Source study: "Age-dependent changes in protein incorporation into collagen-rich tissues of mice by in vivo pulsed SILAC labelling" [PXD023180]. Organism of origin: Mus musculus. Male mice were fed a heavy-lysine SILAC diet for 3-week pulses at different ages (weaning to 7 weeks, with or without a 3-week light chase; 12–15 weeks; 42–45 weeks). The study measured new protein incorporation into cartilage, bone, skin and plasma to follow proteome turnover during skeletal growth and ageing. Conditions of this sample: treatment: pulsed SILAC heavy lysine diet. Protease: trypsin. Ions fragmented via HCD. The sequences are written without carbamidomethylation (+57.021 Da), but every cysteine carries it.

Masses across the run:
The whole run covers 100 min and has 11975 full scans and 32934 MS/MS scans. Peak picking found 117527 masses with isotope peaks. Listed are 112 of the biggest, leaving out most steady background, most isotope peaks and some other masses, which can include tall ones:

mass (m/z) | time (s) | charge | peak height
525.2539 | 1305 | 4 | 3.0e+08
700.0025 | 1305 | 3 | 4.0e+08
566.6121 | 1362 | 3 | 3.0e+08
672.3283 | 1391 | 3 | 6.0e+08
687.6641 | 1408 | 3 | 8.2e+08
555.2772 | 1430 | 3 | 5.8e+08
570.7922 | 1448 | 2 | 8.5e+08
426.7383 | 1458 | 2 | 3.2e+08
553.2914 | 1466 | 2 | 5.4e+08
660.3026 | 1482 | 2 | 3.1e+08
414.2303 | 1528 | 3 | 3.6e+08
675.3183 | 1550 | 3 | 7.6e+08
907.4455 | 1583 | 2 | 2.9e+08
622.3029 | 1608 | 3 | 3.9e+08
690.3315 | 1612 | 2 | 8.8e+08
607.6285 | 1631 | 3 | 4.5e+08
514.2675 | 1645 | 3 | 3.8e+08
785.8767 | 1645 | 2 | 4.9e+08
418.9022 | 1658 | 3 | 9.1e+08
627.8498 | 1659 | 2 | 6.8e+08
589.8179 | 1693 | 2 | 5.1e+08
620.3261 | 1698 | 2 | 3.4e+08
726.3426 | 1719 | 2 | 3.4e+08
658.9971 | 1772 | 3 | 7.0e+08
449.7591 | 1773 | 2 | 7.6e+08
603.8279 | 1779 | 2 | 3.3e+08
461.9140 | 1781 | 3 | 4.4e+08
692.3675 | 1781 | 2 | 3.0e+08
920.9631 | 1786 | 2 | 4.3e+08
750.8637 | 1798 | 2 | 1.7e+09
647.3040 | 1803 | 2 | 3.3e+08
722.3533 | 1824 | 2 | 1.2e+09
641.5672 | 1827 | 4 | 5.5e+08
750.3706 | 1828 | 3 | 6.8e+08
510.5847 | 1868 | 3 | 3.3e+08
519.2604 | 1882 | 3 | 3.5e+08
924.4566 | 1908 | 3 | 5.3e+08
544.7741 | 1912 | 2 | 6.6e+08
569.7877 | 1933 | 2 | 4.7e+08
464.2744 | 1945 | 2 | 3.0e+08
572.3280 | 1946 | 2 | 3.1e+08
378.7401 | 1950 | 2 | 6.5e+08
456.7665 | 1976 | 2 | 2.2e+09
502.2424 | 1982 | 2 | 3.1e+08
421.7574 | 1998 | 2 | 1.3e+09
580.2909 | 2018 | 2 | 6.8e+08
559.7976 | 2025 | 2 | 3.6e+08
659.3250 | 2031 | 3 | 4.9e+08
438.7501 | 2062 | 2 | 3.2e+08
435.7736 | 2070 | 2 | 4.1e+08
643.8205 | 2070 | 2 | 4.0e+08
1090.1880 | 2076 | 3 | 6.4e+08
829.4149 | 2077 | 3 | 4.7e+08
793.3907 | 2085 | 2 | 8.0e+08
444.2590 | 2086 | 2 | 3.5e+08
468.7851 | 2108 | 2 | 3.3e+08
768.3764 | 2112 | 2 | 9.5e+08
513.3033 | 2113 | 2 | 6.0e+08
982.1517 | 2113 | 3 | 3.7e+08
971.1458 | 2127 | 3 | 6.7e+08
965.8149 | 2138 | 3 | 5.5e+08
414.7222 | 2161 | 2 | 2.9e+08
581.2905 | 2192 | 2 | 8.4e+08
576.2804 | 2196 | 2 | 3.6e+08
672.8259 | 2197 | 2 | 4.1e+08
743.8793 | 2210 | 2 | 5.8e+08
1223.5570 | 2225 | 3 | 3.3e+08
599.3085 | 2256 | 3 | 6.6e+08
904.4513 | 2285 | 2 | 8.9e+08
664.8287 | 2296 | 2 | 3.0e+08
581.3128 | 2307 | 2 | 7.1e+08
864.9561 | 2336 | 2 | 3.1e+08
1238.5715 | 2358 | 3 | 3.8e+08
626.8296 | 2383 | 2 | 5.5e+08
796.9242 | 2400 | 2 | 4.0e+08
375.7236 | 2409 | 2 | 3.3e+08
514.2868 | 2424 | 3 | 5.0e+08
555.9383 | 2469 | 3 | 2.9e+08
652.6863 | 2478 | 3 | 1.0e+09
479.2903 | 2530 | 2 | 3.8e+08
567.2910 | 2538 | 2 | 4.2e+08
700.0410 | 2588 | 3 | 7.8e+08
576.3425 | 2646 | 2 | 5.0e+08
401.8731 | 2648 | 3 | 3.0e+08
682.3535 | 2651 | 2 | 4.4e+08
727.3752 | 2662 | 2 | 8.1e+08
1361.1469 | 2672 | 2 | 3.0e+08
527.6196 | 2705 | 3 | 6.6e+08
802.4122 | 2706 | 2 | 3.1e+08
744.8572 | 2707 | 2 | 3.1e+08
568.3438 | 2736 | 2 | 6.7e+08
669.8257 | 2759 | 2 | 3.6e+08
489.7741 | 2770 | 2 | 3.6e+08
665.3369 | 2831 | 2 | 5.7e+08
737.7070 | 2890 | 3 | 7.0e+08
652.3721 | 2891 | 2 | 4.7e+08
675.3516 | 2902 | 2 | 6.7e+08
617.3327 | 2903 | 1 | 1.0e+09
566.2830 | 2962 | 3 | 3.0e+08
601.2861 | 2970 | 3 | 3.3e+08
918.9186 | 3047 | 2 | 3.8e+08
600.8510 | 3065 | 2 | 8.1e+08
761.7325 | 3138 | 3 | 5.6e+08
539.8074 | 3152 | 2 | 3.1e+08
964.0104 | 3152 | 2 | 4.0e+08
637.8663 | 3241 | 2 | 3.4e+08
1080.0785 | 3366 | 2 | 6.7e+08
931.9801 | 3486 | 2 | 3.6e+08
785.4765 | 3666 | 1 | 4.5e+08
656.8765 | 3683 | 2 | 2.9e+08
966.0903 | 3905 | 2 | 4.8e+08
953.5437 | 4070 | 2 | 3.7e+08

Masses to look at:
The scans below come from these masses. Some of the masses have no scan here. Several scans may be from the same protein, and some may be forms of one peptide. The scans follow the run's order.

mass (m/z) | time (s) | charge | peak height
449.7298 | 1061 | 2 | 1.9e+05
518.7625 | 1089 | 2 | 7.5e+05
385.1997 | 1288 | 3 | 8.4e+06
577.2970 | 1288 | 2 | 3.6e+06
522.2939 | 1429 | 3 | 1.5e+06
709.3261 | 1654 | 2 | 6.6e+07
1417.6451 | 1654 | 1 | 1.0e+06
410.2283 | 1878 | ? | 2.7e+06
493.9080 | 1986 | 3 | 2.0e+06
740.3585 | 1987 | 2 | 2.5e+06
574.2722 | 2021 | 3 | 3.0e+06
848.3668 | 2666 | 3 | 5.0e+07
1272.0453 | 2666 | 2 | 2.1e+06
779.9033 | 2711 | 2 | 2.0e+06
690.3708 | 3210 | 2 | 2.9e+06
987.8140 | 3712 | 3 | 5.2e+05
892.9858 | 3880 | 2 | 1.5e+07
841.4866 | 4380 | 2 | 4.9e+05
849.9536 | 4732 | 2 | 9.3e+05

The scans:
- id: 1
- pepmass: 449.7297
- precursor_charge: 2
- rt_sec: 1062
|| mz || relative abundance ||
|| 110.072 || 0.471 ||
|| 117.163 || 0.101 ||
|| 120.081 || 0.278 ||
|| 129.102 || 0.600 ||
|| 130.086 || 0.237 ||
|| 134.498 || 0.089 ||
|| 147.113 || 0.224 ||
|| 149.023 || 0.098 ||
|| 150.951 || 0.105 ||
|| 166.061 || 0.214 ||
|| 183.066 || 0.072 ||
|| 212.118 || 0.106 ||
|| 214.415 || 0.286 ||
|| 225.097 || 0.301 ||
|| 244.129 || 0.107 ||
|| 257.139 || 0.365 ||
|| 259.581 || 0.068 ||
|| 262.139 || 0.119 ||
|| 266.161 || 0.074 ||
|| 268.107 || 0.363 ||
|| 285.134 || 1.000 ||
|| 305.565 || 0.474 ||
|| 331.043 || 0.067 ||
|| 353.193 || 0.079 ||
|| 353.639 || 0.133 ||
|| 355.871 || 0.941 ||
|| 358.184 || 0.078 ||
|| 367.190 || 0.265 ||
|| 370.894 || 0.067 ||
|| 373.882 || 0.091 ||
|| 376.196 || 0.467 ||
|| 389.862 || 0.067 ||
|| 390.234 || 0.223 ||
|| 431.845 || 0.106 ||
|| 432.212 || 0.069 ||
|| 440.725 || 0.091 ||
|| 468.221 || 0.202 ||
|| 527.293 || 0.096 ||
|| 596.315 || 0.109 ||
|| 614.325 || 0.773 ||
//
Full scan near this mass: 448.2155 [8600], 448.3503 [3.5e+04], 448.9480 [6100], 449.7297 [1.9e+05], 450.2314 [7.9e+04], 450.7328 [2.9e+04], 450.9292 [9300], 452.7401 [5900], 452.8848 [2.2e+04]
Peak assignments: imm(H) 110.072 | imm(F) 120.081 | y1-H2O 129.102 | y1-NH3 130.086 | y1 147.113 | internal HS 225.097 | y2-H2O 244.129 | a2 257.139 | y2 262.139 | internal HK 266.161 | b2 285.134 | internal SHK 353.193 | y6-H2O^2 367.190 | y6^2 376.196 | y3 390.234 | p-H2O^2 440.725 | internal SHKD 468.221 | y4 527.293 | y5-H2O 596.315 | y5 614.325
Match: FHSHKDK
Est. probability: 99%

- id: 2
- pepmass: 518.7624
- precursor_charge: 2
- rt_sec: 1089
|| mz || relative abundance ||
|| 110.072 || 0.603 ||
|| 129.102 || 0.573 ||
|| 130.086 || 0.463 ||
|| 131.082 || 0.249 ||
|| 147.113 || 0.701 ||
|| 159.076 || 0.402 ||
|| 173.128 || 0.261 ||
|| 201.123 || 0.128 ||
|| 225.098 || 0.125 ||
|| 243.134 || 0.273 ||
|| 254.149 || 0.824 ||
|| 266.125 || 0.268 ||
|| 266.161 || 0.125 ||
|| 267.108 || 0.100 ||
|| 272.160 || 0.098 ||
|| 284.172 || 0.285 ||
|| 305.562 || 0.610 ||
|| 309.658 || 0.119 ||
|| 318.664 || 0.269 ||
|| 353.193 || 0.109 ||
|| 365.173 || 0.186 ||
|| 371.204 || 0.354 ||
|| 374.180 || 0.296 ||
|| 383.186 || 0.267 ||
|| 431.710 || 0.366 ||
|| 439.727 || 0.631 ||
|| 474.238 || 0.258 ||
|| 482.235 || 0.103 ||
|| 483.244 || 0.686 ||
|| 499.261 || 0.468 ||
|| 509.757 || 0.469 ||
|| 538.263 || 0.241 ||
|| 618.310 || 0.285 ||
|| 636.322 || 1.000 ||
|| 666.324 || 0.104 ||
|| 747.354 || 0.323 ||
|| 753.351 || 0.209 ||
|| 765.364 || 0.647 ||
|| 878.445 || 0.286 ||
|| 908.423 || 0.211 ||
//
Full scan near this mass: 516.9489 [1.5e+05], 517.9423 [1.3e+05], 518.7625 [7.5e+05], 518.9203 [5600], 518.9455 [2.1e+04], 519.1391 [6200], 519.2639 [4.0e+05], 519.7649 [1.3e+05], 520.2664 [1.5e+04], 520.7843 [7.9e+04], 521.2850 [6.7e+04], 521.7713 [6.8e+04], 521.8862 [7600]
Peak assignments: imm(H) 110.072 | y1-H2O 129.102 | y1-NH3 130.086 | a2 131.082 | y1 147.113 | b2 159.076 | internal SL-CO 173.128 | internal SL 201.123 | internal SH 225.098 | internal LE 243.134 | b3-H2O 254.149 | internal HQ 266.125 | y2-H2O 266.161 | internal EH 267.108 | b3 272.160 | y2 284.172 | y5-H2O^2 309.658 | y5^2 318.664 | y3-H2O 353.193 | y3 371.204 | y6-H2O^2 374.180 | y6^2 383.186 | y7^2 439.727 | y8-H2O^2 474.238 | y4-NH3 482.235 | y8^2 483.244 | y4 499.261 | p-H2O^2 509.757 | b5 538.263 | y5-H2O 618.310 | y5 636.322 | b6 666.324 | y6-H2O 747.354 | b7 753.351 | y6 765.364 | y7 878.445
Match: ASLEHQSHK
Est. probability: 99%

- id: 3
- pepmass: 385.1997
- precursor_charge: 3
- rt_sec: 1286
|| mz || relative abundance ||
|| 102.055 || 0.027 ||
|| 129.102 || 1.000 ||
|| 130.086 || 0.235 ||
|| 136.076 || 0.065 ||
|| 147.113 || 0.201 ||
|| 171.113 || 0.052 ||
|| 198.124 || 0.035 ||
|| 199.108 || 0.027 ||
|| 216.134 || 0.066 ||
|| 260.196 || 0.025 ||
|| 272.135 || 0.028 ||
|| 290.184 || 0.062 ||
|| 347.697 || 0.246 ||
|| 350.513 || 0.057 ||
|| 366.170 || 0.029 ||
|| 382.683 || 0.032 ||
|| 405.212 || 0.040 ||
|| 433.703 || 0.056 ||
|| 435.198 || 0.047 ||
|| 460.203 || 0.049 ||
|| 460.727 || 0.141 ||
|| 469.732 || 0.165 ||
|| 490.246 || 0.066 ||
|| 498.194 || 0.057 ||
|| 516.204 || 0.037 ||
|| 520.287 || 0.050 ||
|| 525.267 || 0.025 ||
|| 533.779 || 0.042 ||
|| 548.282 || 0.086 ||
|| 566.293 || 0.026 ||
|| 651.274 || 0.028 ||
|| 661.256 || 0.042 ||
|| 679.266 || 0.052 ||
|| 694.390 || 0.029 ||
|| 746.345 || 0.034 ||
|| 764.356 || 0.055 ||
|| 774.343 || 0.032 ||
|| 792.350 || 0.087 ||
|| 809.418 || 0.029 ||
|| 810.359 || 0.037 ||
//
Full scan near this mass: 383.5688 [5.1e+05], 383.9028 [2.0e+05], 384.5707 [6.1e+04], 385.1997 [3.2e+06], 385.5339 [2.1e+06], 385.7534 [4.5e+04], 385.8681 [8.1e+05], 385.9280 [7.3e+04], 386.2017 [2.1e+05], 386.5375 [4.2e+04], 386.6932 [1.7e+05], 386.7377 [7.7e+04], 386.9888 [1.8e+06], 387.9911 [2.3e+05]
Peak assignments: imm(E) 102.055 | y1-H2O 129.102 | y1-NH3 130.086 | imm(Y) 136.076 | y1 147.113 | b2-H2O 198.124 | b2-NH3 199.108 | b2 216.134 | y2 260.196 | internal DR 272.135 | y4^2 290.184 | y5^2 347.697 | b6^2 366.170 | y6^2 405.212 | internal DRY 435.198 | b4 460.203 | y7-H2O^2 460.727 | y7^2 469.732 | internal EDDR 516.204 | y8-NH3^2 525.267 | y8^2 533.779 | internal DRYL 548.282 | y5 694.390 | y6 809.418
Match: SKEDDRYLK
Est. probability: 99%

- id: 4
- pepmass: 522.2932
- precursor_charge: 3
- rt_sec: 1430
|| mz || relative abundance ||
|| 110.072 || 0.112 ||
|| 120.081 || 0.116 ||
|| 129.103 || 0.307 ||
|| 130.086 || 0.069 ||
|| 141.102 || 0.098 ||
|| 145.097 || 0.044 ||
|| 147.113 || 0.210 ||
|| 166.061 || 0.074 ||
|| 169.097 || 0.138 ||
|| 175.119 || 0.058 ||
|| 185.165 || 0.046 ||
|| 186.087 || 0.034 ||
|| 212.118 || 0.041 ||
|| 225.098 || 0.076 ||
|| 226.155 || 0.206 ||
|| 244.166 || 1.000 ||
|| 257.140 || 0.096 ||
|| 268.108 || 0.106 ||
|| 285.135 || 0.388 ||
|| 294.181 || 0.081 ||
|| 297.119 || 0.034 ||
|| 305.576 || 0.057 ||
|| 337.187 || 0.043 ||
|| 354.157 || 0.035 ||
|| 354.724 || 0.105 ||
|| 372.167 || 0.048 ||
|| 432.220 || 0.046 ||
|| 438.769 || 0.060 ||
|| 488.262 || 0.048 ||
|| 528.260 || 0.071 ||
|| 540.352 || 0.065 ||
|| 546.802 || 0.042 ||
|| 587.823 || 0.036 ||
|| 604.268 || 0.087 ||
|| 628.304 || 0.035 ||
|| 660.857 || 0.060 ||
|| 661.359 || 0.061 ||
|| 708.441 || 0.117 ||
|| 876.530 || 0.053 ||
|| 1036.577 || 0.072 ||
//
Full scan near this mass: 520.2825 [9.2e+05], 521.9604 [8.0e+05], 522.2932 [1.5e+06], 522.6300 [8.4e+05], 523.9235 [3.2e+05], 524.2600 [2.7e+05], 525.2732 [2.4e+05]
Peak assignments: imm(H) 110.072 | imm(F) 120.081 | y1-H2O 129.103 | y1-NH3 130.086 | y1 147.113 | internal HS 225.098 | y2-H2O 226.155 | y2 244.166 | a2 257.140 | b2 285.135 | b3-H2O 354.157 | b3 372.167 | b8-H2O^2 488.262 | b9^2 546.802 | b11^2 660.857 | b11^2 M+1 661.359
Match: FHSHKDKLVLDPK isolated at M+1
Est. probability: 90%

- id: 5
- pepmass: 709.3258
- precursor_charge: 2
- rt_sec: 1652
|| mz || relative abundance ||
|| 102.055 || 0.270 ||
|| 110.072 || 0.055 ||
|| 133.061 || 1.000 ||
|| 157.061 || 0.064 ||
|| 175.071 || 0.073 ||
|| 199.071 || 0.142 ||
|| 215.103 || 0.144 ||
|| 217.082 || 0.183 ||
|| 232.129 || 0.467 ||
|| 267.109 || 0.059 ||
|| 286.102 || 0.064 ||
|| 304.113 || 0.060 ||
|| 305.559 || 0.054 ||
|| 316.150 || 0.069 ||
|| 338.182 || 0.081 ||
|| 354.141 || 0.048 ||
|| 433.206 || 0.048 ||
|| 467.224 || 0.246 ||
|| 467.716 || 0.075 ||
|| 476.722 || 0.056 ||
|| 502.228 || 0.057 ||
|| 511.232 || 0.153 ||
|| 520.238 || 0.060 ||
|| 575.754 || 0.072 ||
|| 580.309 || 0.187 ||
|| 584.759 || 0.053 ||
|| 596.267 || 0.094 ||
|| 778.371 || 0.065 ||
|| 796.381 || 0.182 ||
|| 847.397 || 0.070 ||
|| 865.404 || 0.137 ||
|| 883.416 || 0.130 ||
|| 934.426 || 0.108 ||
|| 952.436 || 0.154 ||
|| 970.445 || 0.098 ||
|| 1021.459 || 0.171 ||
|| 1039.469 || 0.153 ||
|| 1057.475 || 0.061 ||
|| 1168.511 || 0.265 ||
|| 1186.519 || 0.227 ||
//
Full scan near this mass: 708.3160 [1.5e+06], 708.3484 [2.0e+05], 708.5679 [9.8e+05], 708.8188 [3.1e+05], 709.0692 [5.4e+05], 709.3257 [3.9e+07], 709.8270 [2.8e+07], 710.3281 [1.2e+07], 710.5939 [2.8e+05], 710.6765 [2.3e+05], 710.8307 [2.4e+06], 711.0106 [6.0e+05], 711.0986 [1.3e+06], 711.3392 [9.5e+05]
Peak assignments: imm(E) 102.055 | imm(H) 110.072 | y1 133.061 | internal SS-H2O 157.061 | internal SS 175.071 | internal ES-H2O 199.071 | y2-NH3 215.103 | internal ES 217.082 | y2 232.129 | internal HE 267.109 | internal ESS-H2O 286.102 | internal ESS 304.113 | internal SEV 316.150 | b3 338.182 | internal SHE 354.141 | b8-H2O^2 433.206 | b4 467.224 | b9-H2O^2 476.722 | b10-H2O^2 520.238 | b5 580.309 | b11-H2O^2 584.759 | b7-H2O 778.371 | b7 796.381 | b8-H2O 865.404 | b8 883.416 | b9-H2O 952.436 | b9 970.445 | b10-H2O 1039.469 | b10 1057.475 | b11-H2O 1168.511 | b11 1186.519
Match: ISHELESSSSEVN
Est. probability: 99%

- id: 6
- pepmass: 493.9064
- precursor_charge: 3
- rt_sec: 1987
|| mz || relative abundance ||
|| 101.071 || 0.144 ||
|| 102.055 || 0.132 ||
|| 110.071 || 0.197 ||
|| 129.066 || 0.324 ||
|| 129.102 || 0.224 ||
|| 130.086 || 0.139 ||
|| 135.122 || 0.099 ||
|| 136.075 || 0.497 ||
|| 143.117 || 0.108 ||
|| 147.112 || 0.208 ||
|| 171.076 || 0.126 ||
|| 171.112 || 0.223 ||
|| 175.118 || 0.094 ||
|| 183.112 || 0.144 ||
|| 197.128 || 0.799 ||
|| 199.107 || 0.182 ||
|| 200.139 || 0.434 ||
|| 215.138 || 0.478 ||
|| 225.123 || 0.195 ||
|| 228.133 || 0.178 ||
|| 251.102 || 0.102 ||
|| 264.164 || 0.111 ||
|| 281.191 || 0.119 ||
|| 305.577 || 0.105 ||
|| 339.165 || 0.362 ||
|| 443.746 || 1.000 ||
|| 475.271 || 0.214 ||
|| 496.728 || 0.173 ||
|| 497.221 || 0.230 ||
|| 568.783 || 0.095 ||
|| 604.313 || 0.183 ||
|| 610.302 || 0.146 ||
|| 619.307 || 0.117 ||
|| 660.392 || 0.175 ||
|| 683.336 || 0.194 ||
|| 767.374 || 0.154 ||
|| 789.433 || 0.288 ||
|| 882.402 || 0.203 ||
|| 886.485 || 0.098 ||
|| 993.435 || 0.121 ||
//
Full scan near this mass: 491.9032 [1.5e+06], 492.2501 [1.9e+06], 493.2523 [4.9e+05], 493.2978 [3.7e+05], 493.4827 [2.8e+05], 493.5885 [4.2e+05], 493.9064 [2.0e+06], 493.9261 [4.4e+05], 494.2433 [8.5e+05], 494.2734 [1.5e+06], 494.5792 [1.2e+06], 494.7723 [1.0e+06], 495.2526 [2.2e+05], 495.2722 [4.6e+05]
Peak assignments: imm(Q) 101.071 | a1 102.055 | imm(H) 110.071 | y1-H2O 135.122 | imm(Y) 136.075 | a2 215.138 | b2-H2O 225.123 | y2-NH3 264.164 | y2 281.191 | b3-H2O 339.165 | y4 475.271 | y8-H2O^2 496.728 | y8-NH3^2 497.221 | y5 604.313 | y6 767.374 | y7 882.402 | y8-NH3 993.435
Match: EINLQDYEGHQK[+6.0201]
Est. probability: 90%

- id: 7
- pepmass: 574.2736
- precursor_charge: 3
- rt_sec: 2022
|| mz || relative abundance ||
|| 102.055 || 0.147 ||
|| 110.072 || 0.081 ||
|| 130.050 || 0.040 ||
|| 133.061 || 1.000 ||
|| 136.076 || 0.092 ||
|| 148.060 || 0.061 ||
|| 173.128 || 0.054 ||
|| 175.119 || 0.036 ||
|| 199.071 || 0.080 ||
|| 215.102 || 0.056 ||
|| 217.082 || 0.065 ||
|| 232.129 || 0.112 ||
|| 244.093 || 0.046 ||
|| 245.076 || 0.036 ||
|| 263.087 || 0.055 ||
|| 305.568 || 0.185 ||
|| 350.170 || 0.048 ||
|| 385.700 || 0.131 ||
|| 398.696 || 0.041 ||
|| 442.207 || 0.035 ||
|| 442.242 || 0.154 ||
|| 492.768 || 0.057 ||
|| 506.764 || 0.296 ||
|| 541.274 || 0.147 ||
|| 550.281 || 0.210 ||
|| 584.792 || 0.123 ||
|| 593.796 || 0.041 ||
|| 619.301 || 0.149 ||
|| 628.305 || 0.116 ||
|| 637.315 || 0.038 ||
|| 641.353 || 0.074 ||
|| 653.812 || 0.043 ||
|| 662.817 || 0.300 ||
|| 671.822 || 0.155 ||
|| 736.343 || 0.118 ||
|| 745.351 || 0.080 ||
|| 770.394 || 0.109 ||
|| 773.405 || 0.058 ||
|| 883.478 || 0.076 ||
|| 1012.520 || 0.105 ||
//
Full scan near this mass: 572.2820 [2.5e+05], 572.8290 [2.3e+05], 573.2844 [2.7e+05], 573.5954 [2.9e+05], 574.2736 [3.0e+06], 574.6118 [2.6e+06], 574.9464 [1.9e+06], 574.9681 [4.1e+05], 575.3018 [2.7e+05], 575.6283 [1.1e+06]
Against scan 5, the neutral mass is about 303.16 Da heavier. Recurring here: that scan's y1 and y2. Moved by the same mass: that scan's b3 to 641.353 (b5 here), b4 to 770.394 (b6 here), b5 to 883.478 (b7 here).
Peak assignments: imm(E) 102.055 | imm(H) 110.072 | y1 133.061 | internal ES-H2O 199.071 | y2-NH3 215.102 | internal ES 217.082 | y2 232.129 | b6^2 385.700 | b7^2 442.242 | b8^2 506.764 | b9-H2O^2 541.274 | b9^2 550.281 | b10-H2O^2 584.792 | b10^2 593.796 | b11-H2O^2 628.305 | b11^2 637.315 | b5 641.353 | b12-H2O^2 671.822 | b13-H2O^2 736.343 | b13^2 745.351 | b6 770.394 | b7 883.478 | b8 1012.520
Match: FRISHELESSSSEVN
Est. probability: 99%

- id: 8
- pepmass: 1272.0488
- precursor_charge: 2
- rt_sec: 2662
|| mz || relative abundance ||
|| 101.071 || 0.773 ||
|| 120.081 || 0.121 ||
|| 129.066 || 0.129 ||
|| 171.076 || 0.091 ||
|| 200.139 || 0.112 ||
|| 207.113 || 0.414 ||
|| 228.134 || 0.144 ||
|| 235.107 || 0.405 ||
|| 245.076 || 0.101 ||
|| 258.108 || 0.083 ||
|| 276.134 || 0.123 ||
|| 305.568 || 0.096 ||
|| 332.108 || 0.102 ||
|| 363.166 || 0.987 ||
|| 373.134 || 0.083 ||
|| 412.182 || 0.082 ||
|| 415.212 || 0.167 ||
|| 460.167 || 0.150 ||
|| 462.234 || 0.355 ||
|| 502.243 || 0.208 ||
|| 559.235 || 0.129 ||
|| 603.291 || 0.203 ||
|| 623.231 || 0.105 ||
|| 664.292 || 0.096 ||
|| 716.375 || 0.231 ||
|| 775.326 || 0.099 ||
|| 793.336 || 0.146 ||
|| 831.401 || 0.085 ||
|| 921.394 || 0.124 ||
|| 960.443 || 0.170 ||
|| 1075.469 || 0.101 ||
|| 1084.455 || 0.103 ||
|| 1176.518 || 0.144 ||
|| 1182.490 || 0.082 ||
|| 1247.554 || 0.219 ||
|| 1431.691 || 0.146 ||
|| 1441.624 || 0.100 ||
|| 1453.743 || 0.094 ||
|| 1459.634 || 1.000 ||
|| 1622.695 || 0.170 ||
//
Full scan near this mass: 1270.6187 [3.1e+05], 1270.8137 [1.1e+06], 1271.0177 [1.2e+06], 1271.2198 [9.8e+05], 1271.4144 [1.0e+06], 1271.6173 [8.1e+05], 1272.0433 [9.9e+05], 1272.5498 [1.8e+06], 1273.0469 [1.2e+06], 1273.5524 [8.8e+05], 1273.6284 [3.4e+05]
Peak assignments: imm(Q) 101.071 | imm(F) 120.081 | internal QV-CO 200.139 | a2 207.113 | internal QV 228.134 | b2 235.107 | internal DE 245.076 | internal EQ 258.108 | internal FQ 276.134 | internal SDE 332.108 | b3 363.166 | internal DEQ 373.134 | y3 415.212 | internal SDEQ 460.167 | b4 462.234 | y4 502.243 | y5 603.291 | b6 664.292 | y6 716.375 | b7-H2O 775.326 | b7 793.336 | y7 831.401 | b8 921.394 | y8 960.443 | y9 1075.469 | b9 1084.455 | y10 1176.518 | y11 1247.554 | y13-H2O 1441.624 | y13 1459.634 | y14 1622.695
Match: SFQVSDEQYPDATDEDLTSHMK
Est. probability: 99%

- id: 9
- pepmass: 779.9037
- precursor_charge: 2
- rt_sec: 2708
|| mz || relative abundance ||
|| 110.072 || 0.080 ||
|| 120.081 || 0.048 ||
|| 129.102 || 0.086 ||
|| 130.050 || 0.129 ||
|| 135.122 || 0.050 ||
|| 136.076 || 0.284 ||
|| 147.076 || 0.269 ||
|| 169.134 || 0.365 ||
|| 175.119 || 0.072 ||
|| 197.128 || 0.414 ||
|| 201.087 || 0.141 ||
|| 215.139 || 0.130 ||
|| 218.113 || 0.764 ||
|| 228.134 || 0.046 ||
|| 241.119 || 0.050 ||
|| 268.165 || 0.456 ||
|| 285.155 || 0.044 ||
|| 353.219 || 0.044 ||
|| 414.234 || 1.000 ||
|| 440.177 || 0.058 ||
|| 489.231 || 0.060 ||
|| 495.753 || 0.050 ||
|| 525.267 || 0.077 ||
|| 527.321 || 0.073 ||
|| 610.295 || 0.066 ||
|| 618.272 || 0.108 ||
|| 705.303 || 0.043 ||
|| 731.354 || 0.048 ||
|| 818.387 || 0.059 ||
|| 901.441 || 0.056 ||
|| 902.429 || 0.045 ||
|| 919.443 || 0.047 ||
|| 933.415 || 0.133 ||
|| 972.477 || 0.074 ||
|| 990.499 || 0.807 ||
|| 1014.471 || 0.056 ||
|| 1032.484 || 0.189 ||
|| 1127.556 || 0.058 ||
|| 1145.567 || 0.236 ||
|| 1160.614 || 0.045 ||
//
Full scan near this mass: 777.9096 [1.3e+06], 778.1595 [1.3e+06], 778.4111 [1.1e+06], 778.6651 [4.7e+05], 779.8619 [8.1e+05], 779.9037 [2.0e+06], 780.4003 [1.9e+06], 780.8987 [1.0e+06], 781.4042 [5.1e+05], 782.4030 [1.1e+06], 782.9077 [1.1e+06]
Peak assignments: y1-NH3 130.050 | y1 147.076 | internal PV-CO 169.134 | internal PV 197.128 | y2-NH3 201.087 | y2 218.113 | internal PVA 268.165 | y4 414.234 | b5 489.231 | y5 527.321 | b6 618.272 | b7 705.303 | b8 818.387 | b9 933.415 | b10-H2O 1014.471 | b10 1032.484 | b11-H2O 1127.556 | b11 1145.567
Match: SGESKESLDVIPVAQ
Est. probability: 99%

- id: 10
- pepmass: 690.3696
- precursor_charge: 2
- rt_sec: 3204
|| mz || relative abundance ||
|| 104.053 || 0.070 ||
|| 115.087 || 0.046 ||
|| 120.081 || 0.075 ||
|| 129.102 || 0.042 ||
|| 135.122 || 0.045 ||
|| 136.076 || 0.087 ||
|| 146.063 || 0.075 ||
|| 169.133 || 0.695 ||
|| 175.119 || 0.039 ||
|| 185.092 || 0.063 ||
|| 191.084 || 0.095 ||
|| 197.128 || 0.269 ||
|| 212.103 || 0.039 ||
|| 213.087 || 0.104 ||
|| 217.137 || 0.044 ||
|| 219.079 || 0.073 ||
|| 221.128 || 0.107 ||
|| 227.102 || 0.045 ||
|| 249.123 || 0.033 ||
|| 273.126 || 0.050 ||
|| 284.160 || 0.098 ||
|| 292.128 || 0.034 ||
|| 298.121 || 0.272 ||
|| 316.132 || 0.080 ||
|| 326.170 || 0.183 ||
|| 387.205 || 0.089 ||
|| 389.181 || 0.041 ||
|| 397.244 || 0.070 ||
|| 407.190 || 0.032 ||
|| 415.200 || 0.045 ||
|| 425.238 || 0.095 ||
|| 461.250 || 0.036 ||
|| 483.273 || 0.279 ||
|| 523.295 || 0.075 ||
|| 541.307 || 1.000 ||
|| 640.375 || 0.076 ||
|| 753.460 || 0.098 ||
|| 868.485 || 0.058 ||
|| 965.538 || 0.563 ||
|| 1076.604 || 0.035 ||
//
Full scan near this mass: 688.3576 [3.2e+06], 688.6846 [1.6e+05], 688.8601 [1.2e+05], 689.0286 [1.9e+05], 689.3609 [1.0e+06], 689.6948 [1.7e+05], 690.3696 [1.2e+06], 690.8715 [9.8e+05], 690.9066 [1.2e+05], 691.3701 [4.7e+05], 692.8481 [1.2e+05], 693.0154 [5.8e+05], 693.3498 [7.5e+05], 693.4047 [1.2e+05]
Peak assignments: imm(M) 104.053 | imm(F) 120.081 | y1-H2O 135.122 | internal PV-CO 169.133 | internal SP 185.092 | a2 191.084 | internal PV 197.128 | internal PD 213.087 | b2 219.079 | internal SPV 284.160 | internal GSF 292.128 | b3-H2O 298.121 | b3 316.132 | internal PDL 326.170 | a4 387.205 | internal PGSF 389.181 | b4 415.200 | internal VPDL 425.238 | y9^2 483.273 | y5-H2O 523.295 | y5 541.307 | y6 640.375 | y7 753.460 | y8 868.485 | y9 965.538
Match: MSPVPDLVPGSFK[+6.0201]
Est. probability: 99%

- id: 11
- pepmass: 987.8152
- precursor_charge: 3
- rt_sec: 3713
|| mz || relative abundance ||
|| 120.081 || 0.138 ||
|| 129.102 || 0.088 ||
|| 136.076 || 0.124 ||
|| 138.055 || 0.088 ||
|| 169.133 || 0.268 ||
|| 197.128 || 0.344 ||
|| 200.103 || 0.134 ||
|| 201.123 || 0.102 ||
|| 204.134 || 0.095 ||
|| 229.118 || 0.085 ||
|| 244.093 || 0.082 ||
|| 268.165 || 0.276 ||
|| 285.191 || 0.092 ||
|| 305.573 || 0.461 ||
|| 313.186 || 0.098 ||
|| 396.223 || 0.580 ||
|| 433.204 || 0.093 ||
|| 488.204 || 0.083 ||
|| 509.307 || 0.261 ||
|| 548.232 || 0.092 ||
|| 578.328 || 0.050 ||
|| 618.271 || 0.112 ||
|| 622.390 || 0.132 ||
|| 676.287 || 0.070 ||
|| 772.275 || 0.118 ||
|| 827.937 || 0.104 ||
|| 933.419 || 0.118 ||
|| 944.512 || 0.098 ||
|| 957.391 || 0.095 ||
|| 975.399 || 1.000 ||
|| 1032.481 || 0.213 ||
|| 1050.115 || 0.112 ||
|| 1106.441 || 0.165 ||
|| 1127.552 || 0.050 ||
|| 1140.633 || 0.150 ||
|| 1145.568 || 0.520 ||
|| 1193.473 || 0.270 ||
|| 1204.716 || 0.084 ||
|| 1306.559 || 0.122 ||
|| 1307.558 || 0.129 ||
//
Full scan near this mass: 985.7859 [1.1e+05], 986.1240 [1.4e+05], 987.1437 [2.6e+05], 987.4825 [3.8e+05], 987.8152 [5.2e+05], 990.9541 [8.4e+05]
Peak assignments: y1-H2O 129.102 | internal PV-CO 169.133 | internal PV 197.128 | internal AQ 200.103 | internal SL 201.123 | y2 204.134 | internal LD 229.118 | internal DQ 244.093 | internal PVA 268.165 | internal AQL 313.186 | internal PVAQ 396.223 | y4 433.204 | y9^2 488.204 | internal PVAQL 509.307 | y5 548.232 | b6 618.271 | internal PVAQLL 622.390 | y6 676.287 | b9 933.419 | y9-H2O 957.391 | y9 975.399 | b10 1032.481 | y10 1106.441 | b11-H2O 1127.552 | b11 1145.568 | y11 1193.473 | y12 1306.559 | y12 M+1 1307.558
Match: SGESKESLDVIPVAQLLSMPSDQDNN[+0.9840]GK isolated at M+2
Est. probability: 80%
Other candidates: SGESKESLDVIPVAQLLSMPSDQDN[+0.9840]NGK isolated at M+2 5%

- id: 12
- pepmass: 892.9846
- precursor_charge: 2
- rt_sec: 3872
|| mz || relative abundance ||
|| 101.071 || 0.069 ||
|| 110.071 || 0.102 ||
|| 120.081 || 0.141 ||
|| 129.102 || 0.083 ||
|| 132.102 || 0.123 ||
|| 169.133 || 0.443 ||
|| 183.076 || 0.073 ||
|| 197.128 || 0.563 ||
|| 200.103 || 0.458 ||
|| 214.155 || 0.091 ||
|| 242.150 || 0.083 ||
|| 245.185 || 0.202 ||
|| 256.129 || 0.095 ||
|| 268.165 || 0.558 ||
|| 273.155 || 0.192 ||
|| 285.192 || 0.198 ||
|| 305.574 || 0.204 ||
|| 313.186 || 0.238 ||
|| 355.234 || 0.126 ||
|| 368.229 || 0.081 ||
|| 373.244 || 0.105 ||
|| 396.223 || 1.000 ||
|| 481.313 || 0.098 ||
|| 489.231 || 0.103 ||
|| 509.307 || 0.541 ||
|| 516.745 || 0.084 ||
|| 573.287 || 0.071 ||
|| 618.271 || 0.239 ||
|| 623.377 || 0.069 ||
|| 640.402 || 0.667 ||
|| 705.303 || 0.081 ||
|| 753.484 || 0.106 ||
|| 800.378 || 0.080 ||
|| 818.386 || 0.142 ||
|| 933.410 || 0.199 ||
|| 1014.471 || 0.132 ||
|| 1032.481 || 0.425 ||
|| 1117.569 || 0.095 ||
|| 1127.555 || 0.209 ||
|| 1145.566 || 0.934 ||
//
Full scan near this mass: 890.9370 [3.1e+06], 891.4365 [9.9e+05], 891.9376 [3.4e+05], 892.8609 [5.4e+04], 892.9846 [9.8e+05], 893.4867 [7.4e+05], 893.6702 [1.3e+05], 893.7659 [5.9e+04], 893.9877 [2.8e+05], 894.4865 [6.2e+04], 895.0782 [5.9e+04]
Against scan 9, the neutral mass is about 226.16 Da heavier. Shared peaks include that scan's b5, b6, b7, b8, b9, b10 and b11. Moved by the same mass: that scan's y1 to 373.244 (y3 here), y4 to 640.402 (y6 here), y5 to 753.484 (y7 here).
Peak assignments: imm(Q) 101.071 | y1 132.102 | internal PV-CO 169.133 | internal PV 197.128 | internal AQ 200.103 | internal QL-CO 214.155 | internal QL 242.150 | y2 245.185 | internal PVA 268.165 | internal AQL 313.186 | y3-H2O 355.234 | y3 373.244 | internal PVAQ 396.223 | b5 489.231 | internal PVAQL 509.307 | b10^2 516.745 | b11^2 573.287 | b6 618.271 | y6-NH3 623.377 | y6 640.402 | b7 705.303 | y7 753.484 | b8-H2O 800.378 | b8 818.386 | b9 933.410 | b10-H2O 1014.471 | b10 1032.481 | a11 1117.569 | b11-H2O 1127.555 | b11 1145.566
Match: SGESKESLDVIPVAQLL
Est. probability: 99%

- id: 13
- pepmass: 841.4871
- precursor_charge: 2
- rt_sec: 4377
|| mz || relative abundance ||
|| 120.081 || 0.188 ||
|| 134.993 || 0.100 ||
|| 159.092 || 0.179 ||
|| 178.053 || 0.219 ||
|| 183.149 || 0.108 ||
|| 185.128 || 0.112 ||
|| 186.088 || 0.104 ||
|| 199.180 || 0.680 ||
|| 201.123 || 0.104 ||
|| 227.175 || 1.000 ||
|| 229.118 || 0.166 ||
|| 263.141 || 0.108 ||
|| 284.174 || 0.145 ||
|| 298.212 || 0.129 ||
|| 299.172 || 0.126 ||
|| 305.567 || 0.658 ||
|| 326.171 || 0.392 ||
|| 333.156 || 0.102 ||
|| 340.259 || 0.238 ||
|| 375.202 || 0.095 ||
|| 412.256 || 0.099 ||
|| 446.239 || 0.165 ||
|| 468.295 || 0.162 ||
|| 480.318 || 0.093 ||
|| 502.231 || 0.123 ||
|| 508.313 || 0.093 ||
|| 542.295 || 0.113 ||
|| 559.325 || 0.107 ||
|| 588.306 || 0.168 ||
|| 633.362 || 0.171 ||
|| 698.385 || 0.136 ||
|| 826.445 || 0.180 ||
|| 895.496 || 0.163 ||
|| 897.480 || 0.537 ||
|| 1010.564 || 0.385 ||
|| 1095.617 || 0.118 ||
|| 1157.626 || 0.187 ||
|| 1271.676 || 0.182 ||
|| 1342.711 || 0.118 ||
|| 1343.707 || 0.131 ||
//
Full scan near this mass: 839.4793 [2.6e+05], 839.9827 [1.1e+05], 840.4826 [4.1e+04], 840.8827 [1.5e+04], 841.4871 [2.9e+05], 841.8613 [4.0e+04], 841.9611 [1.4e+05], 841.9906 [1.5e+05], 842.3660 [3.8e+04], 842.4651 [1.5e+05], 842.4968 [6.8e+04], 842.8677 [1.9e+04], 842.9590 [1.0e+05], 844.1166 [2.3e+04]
Peak assignments: imm(F) 120.081 | internal LA 185.128 | internal AN 186.088 | a2 199.180 | b2 227.175 | y2 284.174 | internal LLA 298.212 | internal LAN 299.172 | internal ANF 333.156 | b3 340.259 | internal NFL 375.202 | internal LLAN 412.256 | internal LANF 446.239 | y4 468.295 | b5-NH3 508.313 | y6 698.385 | y7 826.445 | y8 897.480 | y9 1010.564 | y10 1157.626 | y11 1271.676 | y12 1342.711 | y12 M+1 1343.707
Match: ILLANFLAQTEALMK[+6.0201]
Est. probability: 99%

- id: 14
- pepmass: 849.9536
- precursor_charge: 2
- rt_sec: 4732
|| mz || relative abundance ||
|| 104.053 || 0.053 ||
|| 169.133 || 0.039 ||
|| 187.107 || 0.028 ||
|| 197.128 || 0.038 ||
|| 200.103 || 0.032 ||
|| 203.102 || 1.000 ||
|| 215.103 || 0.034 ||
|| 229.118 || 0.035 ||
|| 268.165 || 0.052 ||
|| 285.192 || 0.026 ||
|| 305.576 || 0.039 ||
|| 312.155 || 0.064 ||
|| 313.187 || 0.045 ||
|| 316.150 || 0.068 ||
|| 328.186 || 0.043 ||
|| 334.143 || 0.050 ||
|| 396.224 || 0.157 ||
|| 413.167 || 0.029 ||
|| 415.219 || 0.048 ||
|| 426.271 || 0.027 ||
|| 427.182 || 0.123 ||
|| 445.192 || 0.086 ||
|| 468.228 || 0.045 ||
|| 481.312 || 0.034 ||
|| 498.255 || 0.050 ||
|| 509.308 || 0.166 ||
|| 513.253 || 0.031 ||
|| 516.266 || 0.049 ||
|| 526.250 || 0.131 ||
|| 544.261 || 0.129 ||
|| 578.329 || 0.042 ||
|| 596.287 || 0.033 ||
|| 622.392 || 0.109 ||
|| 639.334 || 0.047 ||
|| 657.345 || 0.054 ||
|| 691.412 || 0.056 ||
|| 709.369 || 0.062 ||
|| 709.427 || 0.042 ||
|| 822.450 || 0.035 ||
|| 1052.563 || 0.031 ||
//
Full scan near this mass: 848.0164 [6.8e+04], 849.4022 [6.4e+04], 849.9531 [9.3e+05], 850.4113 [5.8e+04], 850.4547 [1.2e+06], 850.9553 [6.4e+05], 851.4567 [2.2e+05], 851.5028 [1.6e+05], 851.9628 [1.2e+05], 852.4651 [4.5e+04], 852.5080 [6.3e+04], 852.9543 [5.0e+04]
Peak assignments: imm(M) 104.053 | internal PV-CO 169.133 | internal DV-CO 187.107 | internal PV 197.128 | internal AQ 200.103 | y2 203.102 | internal DV 215.103 | internal LD 229.118 | internal PVA 268.165 | b3-H2O 312.155 | internal AQL 313.187 | internal SLD 316.150 | internal LDV 328.186 | y3 334.143 | internal PVAQ 396.224 | internal SLDV 415.219 | internal AQLL 426.271 | b4-H2O 427.182 | b4 445.192 | internal PVAQL 509.308 | a5 516.266 | b5-H2O 526.250 | b5 544.261 | internal PVAQLL 622.392 | b6-H2O 639.334 | b6 657.345 | b10 1052.563
Match: ESLDVIPVAQLLSMPS
Est. probability: 90%

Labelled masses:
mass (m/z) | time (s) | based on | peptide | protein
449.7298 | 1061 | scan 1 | FHSHKDK | Spp1
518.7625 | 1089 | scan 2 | ASLEHQSHK | Spp1
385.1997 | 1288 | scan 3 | SKEDDRYLK | Spp1
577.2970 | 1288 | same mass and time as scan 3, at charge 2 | SKEDDRYLK | Spp1
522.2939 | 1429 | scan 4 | FHSHKDKLVLDPK isolated at M+1 | Spp1
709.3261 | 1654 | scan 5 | ISHELESSSSEVN | Spp1
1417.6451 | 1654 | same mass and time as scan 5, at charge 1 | ISHELESSSSEVN | Spp1
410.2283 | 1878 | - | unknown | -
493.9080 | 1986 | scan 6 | EINLQDYEGHQK[+6.0201] | Fga
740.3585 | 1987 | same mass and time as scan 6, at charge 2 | EINLQDYEGHQK[+6.0201] | Fga
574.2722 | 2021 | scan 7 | FRISHELESSSSEVN | Spp1
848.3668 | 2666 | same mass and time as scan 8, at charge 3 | SFQVSDEQYPDATDEDLTSHMK | Spp1
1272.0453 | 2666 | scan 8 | SFQVSDEQYPDATDEDLTSHMK | Spp1
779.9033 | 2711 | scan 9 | SGESKESLDVIPVAQ | Spp1
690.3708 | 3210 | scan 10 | MSPVPDLVPGSFK[+6.0201] | Fga
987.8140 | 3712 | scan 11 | SGESKESLDVIPVAQLLSMPSDQDNN[+0.9840]GK isolated at M+2 (uncertain) | Spp1
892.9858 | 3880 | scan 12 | SGESKESLDVIPVAQLL | Spp1
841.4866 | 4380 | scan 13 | ILLANFLAQTEALMK[+6.0201] | Gpi
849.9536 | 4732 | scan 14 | ESLDVIPVAQLLSMPS | Spp1

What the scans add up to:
- Scans 1, 2, 3, 4, 5, 7, 8, 9, 11, 12 and 14: 11 peptides of Osteopontin (Spp1, P10923). These scans cover residues 158-207 and 249-294 of its 294 residues.
- Scans 6 and 10: 2 peptides of Fibrinogen alpha chain (Fga, E9PV24). These scans cover residues 192-203 and 227-239 of its 789 residues.